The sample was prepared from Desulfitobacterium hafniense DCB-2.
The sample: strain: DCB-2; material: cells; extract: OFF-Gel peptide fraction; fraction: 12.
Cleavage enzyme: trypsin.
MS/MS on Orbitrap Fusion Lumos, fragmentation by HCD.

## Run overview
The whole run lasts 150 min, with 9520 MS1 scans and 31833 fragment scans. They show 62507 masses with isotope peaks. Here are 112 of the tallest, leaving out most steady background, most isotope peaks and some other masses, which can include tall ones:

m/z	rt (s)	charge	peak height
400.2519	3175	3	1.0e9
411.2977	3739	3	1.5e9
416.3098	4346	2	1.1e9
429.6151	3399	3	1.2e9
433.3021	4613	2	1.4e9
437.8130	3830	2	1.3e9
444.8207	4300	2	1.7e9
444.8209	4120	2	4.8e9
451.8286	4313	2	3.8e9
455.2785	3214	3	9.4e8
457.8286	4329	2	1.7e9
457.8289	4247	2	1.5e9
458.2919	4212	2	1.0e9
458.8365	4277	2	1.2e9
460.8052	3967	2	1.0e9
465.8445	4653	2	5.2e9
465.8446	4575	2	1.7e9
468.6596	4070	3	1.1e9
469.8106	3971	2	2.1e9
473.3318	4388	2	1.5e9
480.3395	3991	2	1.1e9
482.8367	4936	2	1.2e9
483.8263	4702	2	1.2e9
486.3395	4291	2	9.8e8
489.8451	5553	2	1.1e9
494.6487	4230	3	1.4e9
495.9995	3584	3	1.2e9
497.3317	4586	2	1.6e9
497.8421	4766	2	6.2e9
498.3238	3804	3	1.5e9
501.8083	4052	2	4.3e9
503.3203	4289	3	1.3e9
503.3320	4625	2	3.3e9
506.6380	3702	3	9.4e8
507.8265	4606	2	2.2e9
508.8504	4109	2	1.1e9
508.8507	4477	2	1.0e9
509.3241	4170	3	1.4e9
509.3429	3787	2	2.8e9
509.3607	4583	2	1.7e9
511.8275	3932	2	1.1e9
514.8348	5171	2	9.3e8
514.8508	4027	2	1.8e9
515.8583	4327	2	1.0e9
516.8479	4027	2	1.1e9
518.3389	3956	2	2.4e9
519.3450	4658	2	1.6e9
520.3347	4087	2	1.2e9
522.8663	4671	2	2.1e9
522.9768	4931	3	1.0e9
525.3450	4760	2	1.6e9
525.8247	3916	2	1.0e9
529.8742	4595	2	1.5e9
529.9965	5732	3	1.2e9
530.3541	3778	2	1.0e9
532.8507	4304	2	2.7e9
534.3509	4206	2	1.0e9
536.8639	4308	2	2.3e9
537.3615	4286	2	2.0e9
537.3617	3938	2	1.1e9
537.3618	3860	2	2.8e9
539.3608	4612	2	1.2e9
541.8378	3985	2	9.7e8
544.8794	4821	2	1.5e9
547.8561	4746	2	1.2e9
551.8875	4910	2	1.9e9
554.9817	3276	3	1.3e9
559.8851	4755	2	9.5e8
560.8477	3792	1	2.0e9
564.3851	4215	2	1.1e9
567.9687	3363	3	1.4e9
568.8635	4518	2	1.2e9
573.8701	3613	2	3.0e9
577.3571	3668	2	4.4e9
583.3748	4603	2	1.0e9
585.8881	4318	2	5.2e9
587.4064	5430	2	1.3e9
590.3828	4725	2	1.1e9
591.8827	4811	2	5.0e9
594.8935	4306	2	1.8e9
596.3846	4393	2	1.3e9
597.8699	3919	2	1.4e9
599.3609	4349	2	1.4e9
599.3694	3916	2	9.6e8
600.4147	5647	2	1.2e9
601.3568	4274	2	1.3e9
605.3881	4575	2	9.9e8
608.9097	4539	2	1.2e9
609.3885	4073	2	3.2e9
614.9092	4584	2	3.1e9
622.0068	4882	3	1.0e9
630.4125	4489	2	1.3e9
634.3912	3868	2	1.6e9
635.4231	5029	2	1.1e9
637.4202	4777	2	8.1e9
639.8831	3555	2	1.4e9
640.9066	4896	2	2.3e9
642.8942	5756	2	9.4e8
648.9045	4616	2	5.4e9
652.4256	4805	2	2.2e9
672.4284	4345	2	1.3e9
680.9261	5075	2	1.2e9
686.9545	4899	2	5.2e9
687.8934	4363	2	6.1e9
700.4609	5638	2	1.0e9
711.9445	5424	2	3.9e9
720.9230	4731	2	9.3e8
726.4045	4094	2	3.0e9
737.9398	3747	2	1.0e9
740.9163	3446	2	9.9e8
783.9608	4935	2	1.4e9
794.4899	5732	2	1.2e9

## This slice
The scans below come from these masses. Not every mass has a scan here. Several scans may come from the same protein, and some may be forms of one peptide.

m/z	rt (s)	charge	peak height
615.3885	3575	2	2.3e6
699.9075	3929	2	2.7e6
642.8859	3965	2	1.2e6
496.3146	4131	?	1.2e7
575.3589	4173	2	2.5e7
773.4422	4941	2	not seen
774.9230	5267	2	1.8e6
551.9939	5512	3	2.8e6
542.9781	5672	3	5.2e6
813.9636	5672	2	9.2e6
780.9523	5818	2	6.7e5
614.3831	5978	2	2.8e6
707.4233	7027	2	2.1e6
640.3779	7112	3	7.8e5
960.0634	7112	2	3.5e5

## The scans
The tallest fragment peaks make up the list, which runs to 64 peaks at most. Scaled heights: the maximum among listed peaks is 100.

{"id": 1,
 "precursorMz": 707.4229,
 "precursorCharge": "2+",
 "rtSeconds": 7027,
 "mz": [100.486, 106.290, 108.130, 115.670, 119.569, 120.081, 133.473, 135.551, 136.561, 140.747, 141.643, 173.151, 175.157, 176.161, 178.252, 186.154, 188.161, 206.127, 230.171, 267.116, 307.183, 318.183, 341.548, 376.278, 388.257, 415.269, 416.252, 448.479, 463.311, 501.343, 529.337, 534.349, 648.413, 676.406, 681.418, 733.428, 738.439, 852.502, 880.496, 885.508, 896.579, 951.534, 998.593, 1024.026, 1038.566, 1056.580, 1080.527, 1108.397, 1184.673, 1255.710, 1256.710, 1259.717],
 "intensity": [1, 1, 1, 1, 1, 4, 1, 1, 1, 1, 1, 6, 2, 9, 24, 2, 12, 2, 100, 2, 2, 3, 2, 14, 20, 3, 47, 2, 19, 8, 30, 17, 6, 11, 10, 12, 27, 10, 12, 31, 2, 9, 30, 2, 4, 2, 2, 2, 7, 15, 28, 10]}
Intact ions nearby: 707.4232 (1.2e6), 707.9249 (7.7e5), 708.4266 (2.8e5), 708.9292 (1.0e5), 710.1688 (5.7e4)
Best hit: [+229.1629]-WLFGFASK[+229.1629] (firm, 99%)
Peak assignments:
120.081,immonium F
230.171,intact tag
318.183,internal-LFG
376.278,y1
388.257,a1
416.252,b1
463.311,y2
501.343,a2
529.337,b2
534.349,y3
648.413,a3
676.406,b3
681.418,y4
733.428,b4
738.439,y5
852.502,a5
880.496,b5
885.508,y6
951.534,b6
998.593,y7
1038.566,b7

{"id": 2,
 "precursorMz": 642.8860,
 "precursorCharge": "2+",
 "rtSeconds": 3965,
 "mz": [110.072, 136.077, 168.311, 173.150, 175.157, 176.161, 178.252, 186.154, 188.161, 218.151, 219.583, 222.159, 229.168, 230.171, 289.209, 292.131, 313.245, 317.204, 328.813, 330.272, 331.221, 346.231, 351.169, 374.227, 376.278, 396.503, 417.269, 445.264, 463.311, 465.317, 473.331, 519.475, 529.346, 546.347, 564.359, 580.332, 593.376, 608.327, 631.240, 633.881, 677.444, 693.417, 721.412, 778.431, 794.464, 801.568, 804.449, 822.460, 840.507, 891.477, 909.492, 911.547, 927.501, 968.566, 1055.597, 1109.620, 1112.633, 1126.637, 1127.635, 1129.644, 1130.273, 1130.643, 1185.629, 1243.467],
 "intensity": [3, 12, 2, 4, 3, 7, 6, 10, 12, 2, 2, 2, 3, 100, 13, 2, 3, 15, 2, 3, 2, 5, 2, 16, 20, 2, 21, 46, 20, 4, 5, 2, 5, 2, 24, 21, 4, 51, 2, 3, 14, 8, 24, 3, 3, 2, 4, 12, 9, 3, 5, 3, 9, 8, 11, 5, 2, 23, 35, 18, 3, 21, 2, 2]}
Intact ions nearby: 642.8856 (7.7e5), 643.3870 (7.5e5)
Best hit: [+229.1629]-SGAYLTSK[+229.1629] (firm, 99%)
Peak assignments:
136.077,immonium Y
230.171,intact tag
289.209,a1
292.131,internal-GAY
317.204,b1
346.231,a2
374.227,b2
376.278,y1
417.269,a3
445.264,b3
463.311,y2
546.347,y3-H2O
564.359,y3
580.332,a4
608.327,b4
633.881,parent-H2O²⁺
677.444,y4
693.417,a5
721.412,b5
794.464,a6
804.449,b6-H2O
822.460,b6
840.507,y5
891.477,b7-H2O
909.492,b7
911.547,y6
968.566,y7

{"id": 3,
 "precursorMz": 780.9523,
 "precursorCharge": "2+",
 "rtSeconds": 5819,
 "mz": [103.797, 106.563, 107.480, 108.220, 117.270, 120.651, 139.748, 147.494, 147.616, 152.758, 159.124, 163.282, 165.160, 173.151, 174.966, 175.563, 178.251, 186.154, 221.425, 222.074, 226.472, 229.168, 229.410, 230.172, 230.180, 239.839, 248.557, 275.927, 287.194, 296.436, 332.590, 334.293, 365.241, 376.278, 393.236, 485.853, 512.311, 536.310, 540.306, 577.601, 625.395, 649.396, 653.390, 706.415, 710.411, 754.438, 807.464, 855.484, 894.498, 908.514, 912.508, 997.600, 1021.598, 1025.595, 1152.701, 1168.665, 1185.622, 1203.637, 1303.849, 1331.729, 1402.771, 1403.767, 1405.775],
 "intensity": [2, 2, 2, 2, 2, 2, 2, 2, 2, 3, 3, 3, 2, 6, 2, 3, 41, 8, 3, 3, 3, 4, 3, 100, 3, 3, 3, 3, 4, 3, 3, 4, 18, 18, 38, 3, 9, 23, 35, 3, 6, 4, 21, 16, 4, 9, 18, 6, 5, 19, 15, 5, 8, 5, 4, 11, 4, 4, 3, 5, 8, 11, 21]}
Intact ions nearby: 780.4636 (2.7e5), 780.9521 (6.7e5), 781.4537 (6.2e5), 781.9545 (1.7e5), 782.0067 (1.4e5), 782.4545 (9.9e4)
Best hit: [+229.1629]-YFLTTGIC[+57.0215]K[+229.1629] (firm, 99%)
Peak assignments:
230.172,intact tag
365.241,a1
376.278,y1
393.236,b1
512.311,a2
536.310,y2
540.306,b2
625.395,a3
649.396,y3
653.390,b3
706.415,y4
754.438,b4
807.464,y5
855.484,b5
894.498,b6-H2O
908.514,y6
912.508,b6
997.600,a7
1021.598,y7
1025.595,b7
1168.665,y8
1185.622,b8

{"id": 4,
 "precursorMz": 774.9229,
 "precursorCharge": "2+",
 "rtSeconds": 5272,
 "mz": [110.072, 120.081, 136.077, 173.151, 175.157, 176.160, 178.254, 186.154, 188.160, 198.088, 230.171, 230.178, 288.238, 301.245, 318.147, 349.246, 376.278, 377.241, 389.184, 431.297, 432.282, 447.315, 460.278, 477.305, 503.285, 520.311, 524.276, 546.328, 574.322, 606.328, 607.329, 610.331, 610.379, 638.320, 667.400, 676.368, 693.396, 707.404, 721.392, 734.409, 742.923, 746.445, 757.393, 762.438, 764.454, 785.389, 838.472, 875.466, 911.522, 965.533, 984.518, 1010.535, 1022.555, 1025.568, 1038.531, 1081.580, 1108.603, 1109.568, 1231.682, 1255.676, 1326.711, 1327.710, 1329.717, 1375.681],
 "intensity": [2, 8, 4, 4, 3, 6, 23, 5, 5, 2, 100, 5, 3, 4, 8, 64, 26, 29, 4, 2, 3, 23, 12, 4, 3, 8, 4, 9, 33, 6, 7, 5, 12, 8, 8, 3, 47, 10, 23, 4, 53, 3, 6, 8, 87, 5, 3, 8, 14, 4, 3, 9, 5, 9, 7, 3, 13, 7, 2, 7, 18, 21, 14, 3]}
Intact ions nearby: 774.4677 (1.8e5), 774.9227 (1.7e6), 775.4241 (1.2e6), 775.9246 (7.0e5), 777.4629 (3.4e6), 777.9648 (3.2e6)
Best hit: [+229.1629]-FM[+15.9949]NFPGYAK[+229.1629] (firm, 99%)
Peak assignments:
120.081,immonium F
136.077,immonium Y
230.171,intact tag
318.147,internal-PGY
349.246,a1
376.278,y1
377.241,b1
389.184,internal-PGYA
447.315,y2
460.278,b2-CH4SO
524.276,b2
574.322,b3-CH4SO
610.379,y3
638.320,b3
667.400,y4
721.392,b4-CH4SO
742.923,parent-CH4SO²⁺
757.393,a4
764.454,y5
785.389,b4
875.466,b6-CH4SO
911.522,y6
1025.568,y7
1038.531,b7-CH4SO
1108.603,y8-CH4SO
1109.568,b8-CH4SO

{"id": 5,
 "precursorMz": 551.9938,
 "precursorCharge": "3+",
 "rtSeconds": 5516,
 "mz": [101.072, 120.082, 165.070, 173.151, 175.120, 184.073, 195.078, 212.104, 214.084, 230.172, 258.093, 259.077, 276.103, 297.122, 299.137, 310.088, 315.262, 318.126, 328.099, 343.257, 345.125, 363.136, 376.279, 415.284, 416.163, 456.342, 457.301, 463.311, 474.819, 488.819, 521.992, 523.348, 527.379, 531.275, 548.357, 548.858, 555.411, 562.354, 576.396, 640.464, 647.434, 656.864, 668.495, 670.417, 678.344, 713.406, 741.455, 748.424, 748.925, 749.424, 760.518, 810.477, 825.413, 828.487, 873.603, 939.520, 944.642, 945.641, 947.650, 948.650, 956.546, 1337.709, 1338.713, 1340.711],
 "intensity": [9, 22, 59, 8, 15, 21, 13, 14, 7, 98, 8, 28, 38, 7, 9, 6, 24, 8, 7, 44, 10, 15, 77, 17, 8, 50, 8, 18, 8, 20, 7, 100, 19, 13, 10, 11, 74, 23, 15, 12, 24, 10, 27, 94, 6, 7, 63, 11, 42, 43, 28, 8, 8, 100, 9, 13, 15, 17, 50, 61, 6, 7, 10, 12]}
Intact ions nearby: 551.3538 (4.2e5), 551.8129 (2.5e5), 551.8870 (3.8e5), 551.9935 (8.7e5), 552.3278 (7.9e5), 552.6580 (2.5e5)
Best hit: [+229.1629]-IK[+229.1629]EFFPVC[+57.0215]R (good, 90%)
Peak assignments:
120.082,immonium F
175.120,y1
230.172,intact tag
315.262,a1
318.126,y2-NH3
343.257,b1
415.284,b3²⁺
488.819,b4²⁺
531.275,y4
562.354,b5²⁺
678.344,y5
825.413,y6

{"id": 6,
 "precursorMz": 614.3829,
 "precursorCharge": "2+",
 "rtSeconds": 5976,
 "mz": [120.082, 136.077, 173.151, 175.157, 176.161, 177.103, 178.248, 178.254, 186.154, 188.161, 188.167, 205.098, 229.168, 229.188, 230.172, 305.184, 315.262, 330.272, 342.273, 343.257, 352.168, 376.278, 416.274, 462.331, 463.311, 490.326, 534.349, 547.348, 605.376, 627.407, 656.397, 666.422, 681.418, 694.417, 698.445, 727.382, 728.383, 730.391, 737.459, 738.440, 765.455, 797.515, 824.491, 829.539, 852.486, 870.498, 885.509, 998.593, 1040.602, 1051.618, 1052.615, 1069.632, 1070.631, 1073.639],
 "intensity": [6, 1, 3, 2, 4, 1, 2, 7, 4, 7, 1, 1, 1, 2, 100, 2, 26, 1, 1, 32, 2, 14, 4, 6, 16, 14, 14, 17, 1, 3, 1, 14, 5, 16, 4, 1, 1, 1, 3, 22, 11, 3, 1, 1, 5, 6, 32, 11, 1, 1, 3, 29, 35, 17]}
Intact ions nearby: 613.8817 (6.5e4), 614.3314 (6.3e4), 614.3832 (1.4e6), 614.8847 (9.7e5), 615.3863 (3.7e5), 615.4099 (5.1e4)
Against scan 1, the neutral mass is about 186.08 Da lighter. Recurring here: scan 1's y1, y2, y3, y4, y5 and y6. Shifted by that mass: that scan's b2 to 343.257 (b1 here), b3 to 490.326 (b2 here), b4 to 547.348 (b3 here), b5 to 694.417 (b4 here), b6 to 765.455 (b5 here).
Best hit: [+229.1629]-LFGFASK[+229.1629] (firm, 99%)
Peak assignments:
120.082,immonium F
177.103,internal-FG-CO
205.098,internal-FG
230.172,intact tag
315.262,a1
343.257,b1
352.168,internal-FGF
376.278,y1
462.331,a2
463.311,y2
490.326,b2
534.349,y3
547.348,b3
605.376,parent-H2O²⁺
666.422,a4
681.418,y4
694.417,b4
737.459,a5
738.440,y5
765.455,b5
824.491,a6
852.486,b6
885.509,y6

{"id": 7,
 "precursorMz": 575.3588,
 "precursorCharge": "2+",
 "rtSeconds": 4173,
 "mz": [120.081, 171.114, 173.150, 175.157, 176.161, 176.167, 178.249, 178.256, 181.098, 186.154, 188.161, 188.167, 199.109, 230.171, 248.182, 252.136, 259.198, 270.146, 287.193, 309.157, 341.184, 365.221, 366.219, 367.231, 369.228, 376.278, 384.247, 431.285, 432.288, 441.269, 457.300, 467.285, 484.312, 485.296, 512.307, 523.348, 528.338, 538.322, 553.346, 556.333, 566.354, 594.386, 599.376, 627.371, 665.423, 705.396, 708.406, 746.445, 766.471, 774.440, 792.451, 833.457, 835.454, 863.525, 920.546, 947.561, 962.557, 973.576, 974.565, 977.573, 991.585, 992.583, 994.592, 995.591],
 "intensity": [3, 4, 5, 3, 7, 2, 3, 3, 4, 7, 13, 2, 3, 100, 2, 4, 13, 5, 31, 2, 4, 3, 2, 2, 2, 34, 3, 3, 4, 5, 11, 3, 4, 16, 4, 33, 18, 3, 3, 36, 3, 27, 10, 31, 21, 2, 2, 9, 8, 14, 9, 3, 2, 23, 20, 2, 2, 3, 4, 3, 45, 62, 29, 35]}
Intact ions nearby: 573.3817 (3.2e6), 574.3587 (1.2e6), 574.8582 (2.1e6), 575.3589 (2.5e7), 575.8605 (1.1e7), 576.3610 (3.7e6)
Best hit: no peptide assigned

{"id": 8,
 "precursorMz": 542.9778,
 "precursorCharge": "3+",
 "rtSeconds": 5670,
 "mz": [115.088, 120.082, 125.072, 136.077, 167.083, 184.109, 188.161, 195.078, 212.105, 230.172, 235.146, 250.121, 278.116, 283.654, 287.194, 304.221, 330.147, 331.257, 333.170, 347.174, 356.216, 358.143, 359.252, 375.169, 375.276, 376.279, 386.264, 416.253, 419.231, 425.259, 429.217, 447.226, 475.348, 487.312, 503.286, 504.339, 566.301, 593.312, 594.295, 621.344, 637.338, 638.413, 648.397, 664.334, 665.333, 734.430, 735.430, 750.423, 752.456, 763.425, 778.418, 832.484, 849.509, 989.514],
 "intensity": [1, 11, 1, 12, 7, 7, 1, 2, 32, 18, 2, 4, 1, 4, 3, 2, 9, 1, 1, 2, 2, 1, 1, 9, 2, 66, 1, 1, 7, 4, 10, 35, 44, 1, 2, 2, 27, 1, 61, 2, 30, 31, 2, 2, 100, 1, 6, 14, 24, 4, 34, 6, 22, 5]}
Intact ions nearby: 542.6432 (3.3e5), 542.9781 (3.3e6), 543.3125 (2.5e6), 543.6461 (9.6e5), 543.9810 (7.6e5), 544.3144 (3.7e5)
Best hit: [+229.1629]-GC[+57.0215]FALPNYVK[+229.1629] (firm, 99%)
Peak assignments:
120.082,immonium F
136.077,immonium Y
184.109,internal-PN-CO
212.105,internal-PN
230.172,intact tag
250.121,internal-NY-CO
278.116,internal-NY
287.194,b1
359.252,y1-NH3
375.169,internal-PNY
376.279,y1
419.231,a2
425.259,y5²⁺
429.217,b2-H2O
447.226,b2
475.348,y2
566.301,a3
594.295,b3
637.338,a4
638.413,y3
665.333,b4
735.430,y4-NH3
750.423,a5
752.456,y4
778.418,b5
832.484,y5-NH3
849.509,y5
989.514,b7

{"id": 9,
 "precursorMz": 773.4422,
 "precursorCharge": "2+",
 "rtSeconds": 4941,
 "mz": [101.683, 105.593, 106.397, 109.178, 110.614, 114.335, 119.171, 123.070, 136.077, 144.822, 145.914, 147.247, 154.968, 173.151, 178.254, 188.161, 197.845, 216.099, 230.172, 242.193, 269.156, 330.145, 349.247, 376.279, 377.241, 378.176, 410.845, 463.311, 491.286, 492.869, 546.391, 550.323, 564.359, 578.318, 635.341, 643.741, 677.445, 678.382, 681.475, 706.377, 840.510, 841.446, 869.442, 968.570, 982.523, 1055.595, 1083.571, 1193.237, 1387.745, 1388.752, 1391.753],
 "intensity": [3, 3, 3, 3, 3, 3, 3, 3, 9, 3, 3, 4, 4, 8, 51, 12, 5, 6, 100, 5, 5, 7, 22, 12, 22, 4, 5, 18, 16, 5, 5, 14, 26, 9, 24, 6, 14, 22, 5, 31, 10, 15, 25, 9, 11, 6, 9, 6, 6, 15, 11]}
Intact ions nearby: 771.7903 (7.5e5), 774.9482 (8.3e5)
Compared with scan 2, this peptide measures about 261.11 Da heavier. The peaks in common include that scan's y1, y2, y3, y4, y5 and y7. Shifted by that mass: scan 2's b1 to 578.318 (b3 here), b2 to 635.341 (b4 here), b3 to 706.377 (b5 here), b4 to 869.442 (b6 here), b5 to 982.523 (b7 here).
Best hit: [+229.1629]-FNSGAYLTSK[+229.1629] (firm, 99%)
Peak assignments:
136.077,immonium Y
216.099,internal-SGA
230.172,intact tag
330.145,internal-NSGA
349.247,a1
376.279,y1
377.241,b1
463.311,y2
491.286,b2
550.323,a3
564.359,y3
578.318,b3
635.341,b4
677.445,y4
678.382,a5
706.377,b5
840.510,y5
841.446,a6
869.442,b6
968.570,y7
982.523,b7
1055.595,y8
1083.571,b8

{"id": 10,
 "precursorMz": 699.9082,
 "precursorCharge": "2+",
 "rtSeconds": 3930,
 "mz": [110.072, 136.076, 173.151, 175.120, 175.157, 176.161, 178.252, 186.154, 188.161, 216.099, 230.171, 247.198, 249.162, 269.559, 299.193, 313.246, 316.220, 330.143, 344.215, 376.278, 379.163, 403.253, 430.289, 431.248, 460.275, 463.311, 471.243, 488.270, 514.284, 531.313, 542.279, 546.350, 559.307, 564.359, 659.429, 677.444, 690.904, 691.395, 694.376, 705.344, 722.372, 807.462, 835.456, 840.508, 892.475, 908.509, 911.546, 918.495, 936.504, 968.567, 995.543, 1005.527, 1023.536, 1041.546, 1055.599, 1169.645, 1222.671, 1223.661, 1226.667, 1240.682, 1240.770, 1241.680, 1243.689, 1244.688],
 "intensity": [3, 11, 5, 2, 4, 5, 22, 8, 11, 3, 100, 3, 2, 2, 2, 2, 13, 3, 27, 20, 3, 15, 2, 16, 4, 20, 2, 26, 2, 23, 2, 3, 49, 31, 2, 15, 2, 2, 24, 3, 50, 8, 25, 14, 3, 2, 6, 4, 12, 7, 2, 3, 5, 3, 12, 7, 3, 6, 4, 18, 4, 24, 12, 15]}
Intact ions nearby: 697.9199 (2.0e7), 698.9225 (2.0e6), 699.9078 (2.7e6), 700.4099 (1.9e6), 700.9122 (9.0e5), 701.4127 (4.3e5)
Against scan 2, the neutral mass is about 114.04 Da heavier. Recurring here: that scan's y1, y2, y3, y4, y5, y6 and y7. Moved by the same mass: scan 2's b1 to 431.248 (b2 here), b2 to 488.270 (b3 here), b3 to 559.307 (b4 here), b4 to 722.372 (b5 here), b5 to 835.456 (b6 here).
Best hit: [+229.1629]-NSGAYLTSK[+229.1629] (firm, 99%)
Peak assignments:
136.076,immonium Y
216.099,internal-SGA
230.171,intact tag
316.220,a1
344.215,b1
376.278,y1
379.163,internal-SGAY
403.253,a2
431.248,b2
460.275,a3
463.311,y2
471.243,b3-NH3
488.270,b3
531.313,a4
542.279,b4-NH3
546.350,y3-H2O
559.307,b4
564.359,y3
659.429,y4-H2O
677.444,y4
690.904,parent-H2O²⁺
691.395,parent-NH3²⁺
694.376,a5
705.344,b5-NH3
722.372,b5
807.462,a6
835.456,b6
840.508,y5
908.509,a7
911.546,y6
918.495,b7-H2O
936.504,b7
968.567,y7
995.543,a8
1005.527,b8-H2O
1023.536,b8
1055.599,y8

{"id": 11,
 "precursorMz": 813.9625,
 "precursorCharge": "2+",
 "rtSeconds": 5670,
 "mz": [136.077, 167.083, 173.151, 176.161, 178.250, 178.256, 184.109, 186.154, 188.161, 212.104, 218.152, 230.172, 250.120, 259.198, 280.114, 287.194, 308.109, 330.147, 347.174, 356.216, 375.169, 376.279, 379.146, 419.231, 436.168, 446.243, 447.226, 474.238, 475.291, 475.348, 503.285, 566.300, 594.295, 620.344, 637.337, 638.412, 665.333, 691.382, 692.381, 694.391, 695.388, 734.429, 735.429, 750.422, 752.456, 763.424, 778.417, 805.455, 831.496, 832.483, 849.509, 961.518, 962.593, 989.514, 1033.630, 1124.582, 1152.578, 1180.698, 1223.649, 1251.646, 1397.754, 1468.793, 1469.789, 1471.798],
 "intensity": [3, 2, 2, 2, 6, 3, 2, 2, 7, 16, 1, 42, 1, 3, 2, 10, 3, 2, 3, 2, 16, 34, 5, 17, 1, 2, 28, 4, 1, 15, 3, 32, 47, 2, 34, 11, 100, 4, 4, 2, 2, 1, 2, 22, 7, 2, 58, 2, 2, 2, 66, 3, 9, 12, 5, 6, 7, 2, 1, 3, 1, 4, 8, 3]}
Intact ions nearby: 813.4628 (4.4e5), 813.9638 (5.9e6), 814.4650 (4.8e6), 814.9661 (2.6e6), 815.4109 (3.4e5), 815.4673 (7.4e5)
The same neutral mass as scan 8, in a different charge state and at about the same time. The peaks in common include that scan's b4, b5, b7, y1, y2, y3, y4 and y5.
Best hit: [+229.1629]-GC[+57.0215]FALPNYVK[+229.1629] (firm, 99%)
Peak assignments:
136.077,immonium Y
184.109,internal-PN-CO
212.104,internal-PN
230.172,intact tag
259.198,a1
280.114,internal-C[+57.0215]F-CO
287.194,b1
308.109,internal-C[+57.0215]F
375.169,internal-PNY
376.279,y1
379.146,internal-C[+57.0215]FA
419.231,a2
447.226,b2
474.238,internal-PNYV
475.348,y2
566.300,a3
594.295,b3
637.337,a4
638.412,y3
665.333,b4
735.429,y4-NH3
750.422,a5
752.456,y4
778.417,b5
805.455,parent-NH3²⁺
832.483,y5-NH3
849.509,y5
961.518,a7
962.593,y6
989.514,b7
1033.630,y7
1124.582,a8
1152.578,b8
1180.698,y8
1223.649,a9
1251.646,b9

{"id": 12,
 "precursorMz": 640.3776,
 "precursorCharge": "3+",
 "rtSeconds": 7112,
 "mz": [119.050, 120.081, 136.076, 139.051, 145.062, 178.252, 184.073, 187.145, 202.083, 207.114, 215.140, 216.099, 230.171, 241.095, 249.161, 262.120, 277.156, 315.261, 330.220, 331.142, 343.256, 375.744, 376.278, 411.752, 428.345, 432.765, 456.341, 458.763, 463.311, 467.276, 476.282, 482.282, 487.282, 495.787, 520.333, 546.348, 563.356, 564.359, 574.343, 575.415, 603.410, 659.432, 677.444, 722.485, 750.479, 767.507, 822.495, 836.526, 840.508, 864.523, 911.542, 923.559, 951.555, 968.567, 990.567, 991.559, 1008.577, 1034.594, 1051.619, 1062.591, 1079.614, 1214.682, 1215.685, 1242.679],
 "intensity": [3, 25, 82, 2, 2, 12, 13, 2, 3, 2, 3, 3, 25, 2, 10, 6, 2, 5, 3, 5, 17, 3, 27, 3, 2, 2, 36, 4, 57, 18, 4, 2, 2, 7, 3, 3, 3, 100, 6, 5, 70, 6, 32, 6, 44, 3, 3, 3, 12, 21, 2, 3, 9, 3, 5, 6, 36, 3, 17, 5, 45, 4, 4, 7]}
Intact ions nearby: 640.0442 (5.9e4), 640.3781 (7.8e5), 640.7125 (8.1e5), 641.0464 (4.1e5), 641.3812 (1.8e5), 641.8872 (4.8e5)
Compared with scan 9, this peptide measures about 373.24 Da heavier. The peaks in common include that scan's y1, y2, y3, y4, y5 and y7. Shifted by that mass: that scan's b1 to 750.479 (b4 here), b2 to 864.523 (b5 here), b3 to 951.555 (b6 here), b4 to 1008.577 (b7 here), b5 to 1079.614 (b8 here).
Best hit: [+229.1629]-LLFFNSGAYLTSK[+229.1629] (firm, 99%)
Peak assignments:
120.081,immonium F
136.076,immonium Y
145.062,internal-SG
184.073,internal-NS-H2O
187.145,internal-LT-CO
202.083,internal-NS
215.140,internal-LT
216.099,internal-SGA
230.171,intact tag
249.161,internal-YL-CO
262.120,internal-FN
277.156,internal-YL
315.261,a1
330.220,y4-H2O²⁺
343.256,b1
376.278,y1
411.752,y5-H2O²⁺
428.345,a2
456.341,b2
463.311,y2
546.348,y3-H2O
564.359,y3
575.415,a3
603.410,b3
659.432,y4-H2O
677.444,y4
722.485,a4
750.479,b4
822.495,y5-H2O
836.526,a5
840.508,y5
864.523,b5
911.542,y6
923.559,a6
951.555,b6
968.567,y7
990.567,b7-H2O
991.559,b7-NH3
1008.577,b7
1051.619,a8
1062.591,b8-NH3
1079.614,b8
1214.682,a9
1215.685,a9 13C
1242.679,b9

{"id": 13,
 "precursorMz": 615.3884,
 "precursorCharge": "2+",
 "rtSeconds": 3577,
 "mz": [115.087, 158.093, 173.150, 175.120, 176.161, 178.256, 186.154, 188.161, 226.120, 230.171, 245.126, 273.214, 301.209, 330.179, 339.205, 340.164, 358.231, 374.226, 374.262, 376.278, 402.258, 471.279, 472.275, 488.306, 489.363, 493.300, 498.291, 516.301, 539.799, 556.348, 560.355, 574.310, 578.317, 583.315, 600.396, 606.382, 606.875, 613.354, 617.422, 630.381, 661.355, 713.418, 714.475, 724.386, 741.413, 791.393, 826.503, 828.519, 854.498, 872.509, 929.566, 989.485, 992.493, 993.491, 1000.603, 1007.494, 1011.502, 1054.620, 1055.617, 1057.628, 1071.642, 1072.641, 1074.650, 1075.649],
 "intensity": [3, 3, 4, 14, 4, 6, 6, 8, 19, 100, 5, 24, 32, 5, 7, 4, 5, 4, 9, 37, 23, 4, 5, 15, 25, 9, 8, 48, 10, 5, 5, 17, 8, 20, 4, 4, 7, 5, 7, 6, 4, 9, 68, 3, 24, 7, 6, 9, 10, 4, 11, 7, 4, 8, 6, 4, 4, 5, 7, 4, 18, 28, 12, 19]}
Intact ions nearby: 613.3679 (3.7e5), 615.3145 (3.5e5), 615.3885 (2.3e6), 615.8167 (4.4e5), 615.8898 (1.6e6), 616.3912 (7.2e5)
Best hit: [+229.1629]-ATNPQIK[+229.1629] (firm, 99%)
Peak assignments:
226.120,internal-PQ
230.171,intact tag
273.214,a1
301.209,b1
339.205,internal-PQI
340.164,internal-NPQ
374.262,a2
376.278,y1
402.258,b2
488.306,a3
489.363,y2
498.291,b3-H2O
516.301,b3
600.396,y3-NH3
606.382,parent-H2O²⁺
606.875,parent-NH3²⁺
613.354,b4
617.422,y3
713.418,a5
714.475,y4
724.386,b5-NH3
741.413,b5
826.503,a6
828.519,y5
854.498,b6
929.566,y6

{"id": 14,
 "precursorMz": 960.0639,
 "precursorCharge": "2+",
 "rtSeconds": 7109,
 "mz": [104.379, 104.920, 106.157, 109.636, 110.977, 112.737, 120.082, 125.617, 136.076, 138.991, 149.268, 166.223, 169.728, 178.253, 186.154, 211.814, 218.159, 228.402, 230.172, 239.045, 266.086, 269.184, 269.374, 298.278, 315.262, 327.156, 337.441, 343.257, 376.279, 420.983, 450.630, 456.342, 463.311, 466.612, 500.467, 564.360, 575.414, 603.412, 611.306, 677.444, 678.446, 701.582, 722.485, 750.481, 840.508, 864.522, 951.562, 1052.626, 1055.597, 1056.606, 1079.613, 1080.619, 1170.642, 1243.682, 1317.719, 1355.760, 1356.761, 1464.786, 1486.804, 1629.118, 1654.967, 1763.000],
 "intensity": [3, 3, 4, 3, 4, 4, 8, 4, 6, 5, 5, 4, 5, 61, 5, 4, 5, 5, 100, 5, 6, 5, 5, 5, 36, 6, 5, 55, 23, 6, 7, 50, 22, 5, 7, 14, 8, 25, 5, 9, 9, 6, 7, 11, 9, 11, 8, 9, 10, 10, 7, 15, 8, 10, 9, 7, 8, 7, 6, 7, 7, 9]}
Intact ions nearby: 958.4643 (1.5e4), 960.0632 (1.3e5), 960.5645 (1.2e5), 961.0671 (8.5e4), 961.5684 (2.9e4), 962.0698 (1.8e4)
The same neutral mass as scan 12, in a different charge state and at about the same time. The peaks in common include scan 12's b5, b6, b8, y1, y2, y3, y4 and y5.
Best hit: [+229.1629]-LLFFNSGAYLTSK[+229.1629] (firm, 99%)
Peak assignments:
120.082,immonium F
136.076,immonium Y
230.172,intact tag
315.262,a1
343.257,b1
376.279,y1
456.342,b2
463.311,y2
564.360,y3
575.414,a3
603.412,b3
677.444,y4
722.485,a4
750.481,b4
840.508,y5
864.522,b5
951.562,b6
1055.597,y8
1056.606,y8 13C
1079.613,b8
1355.760,b10
1356.761,b10 13C

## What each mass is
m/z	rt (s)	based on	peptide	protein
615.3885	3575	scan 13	[+229.1629]-ATNPQIK[+229.1629]	speE
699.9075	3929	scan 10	[+229.1629]-NSGAYLTSK[+229.1629]	SirA family protein (B8FWU1)
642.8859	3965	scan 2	[+229.1629]-SGAYLTSK[+229.1629]	SirA family protein (B8FWU1)
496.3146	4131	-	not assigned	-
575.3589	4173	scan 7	not assigned	-
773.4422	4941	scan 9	[+229.1629]-FNSGAYLTSK[+229.1629]	SirA family protein (B8FWU1)
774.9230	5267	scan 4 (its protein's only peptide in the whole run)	[+229.1629]-FM[+15.9949]NFPGYAK[+229.1629]	Methyltransferase type 11 (B8FYF4) (rests on one peptide)
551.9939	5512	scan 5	[+229.1629]-IK[+229.1629]EFFPVC[+57.0215]R	speE
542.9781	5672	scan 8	[+229.1629]-GC[+57.0215]FALPNYVK[+229.1629]	speE
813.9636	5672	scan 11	[+229.1629]-GC[+57.0215]FALPNYVK[+229.1629]	speE
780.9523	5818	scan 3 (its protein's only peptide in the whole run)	[+229.1629]-YFLTTGIC[+57.0215]K[+229.1629]	TRAP transporter solute receptor, TAXI family (B8FV39) (rests on one peptide)
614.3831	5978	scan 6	[+229.1629]-LFGFASK[+229.1629]	speE
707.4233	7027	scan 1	[+229.1629]-WLFGFASK[+229.1629]	speE
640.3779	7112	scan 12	[+229.1629]-LLFFNSGAYLTSK[+229.1629]	SirA family protein (B8FWU1)
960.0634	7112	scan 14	[+229.1629]-LLFFNSGAYLTSK[+229.1629]	SirA family protein (B8FWU1)

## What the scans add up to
- Scans 1, 5, 6, 8, 11 and 13: 5 peptides of Polyamine aminopropyltransferase (speE, B8FZG7). These scans cover residues 71-77, 208-216, 230-237 and 267-276 of its 284 residues.
- Scans 2, 9, 10, 12 and 14: 4 peptides of SirA family protein (Dhaf_4588, B8FWU1). These scans cover residues 127-139 of its 197 residues.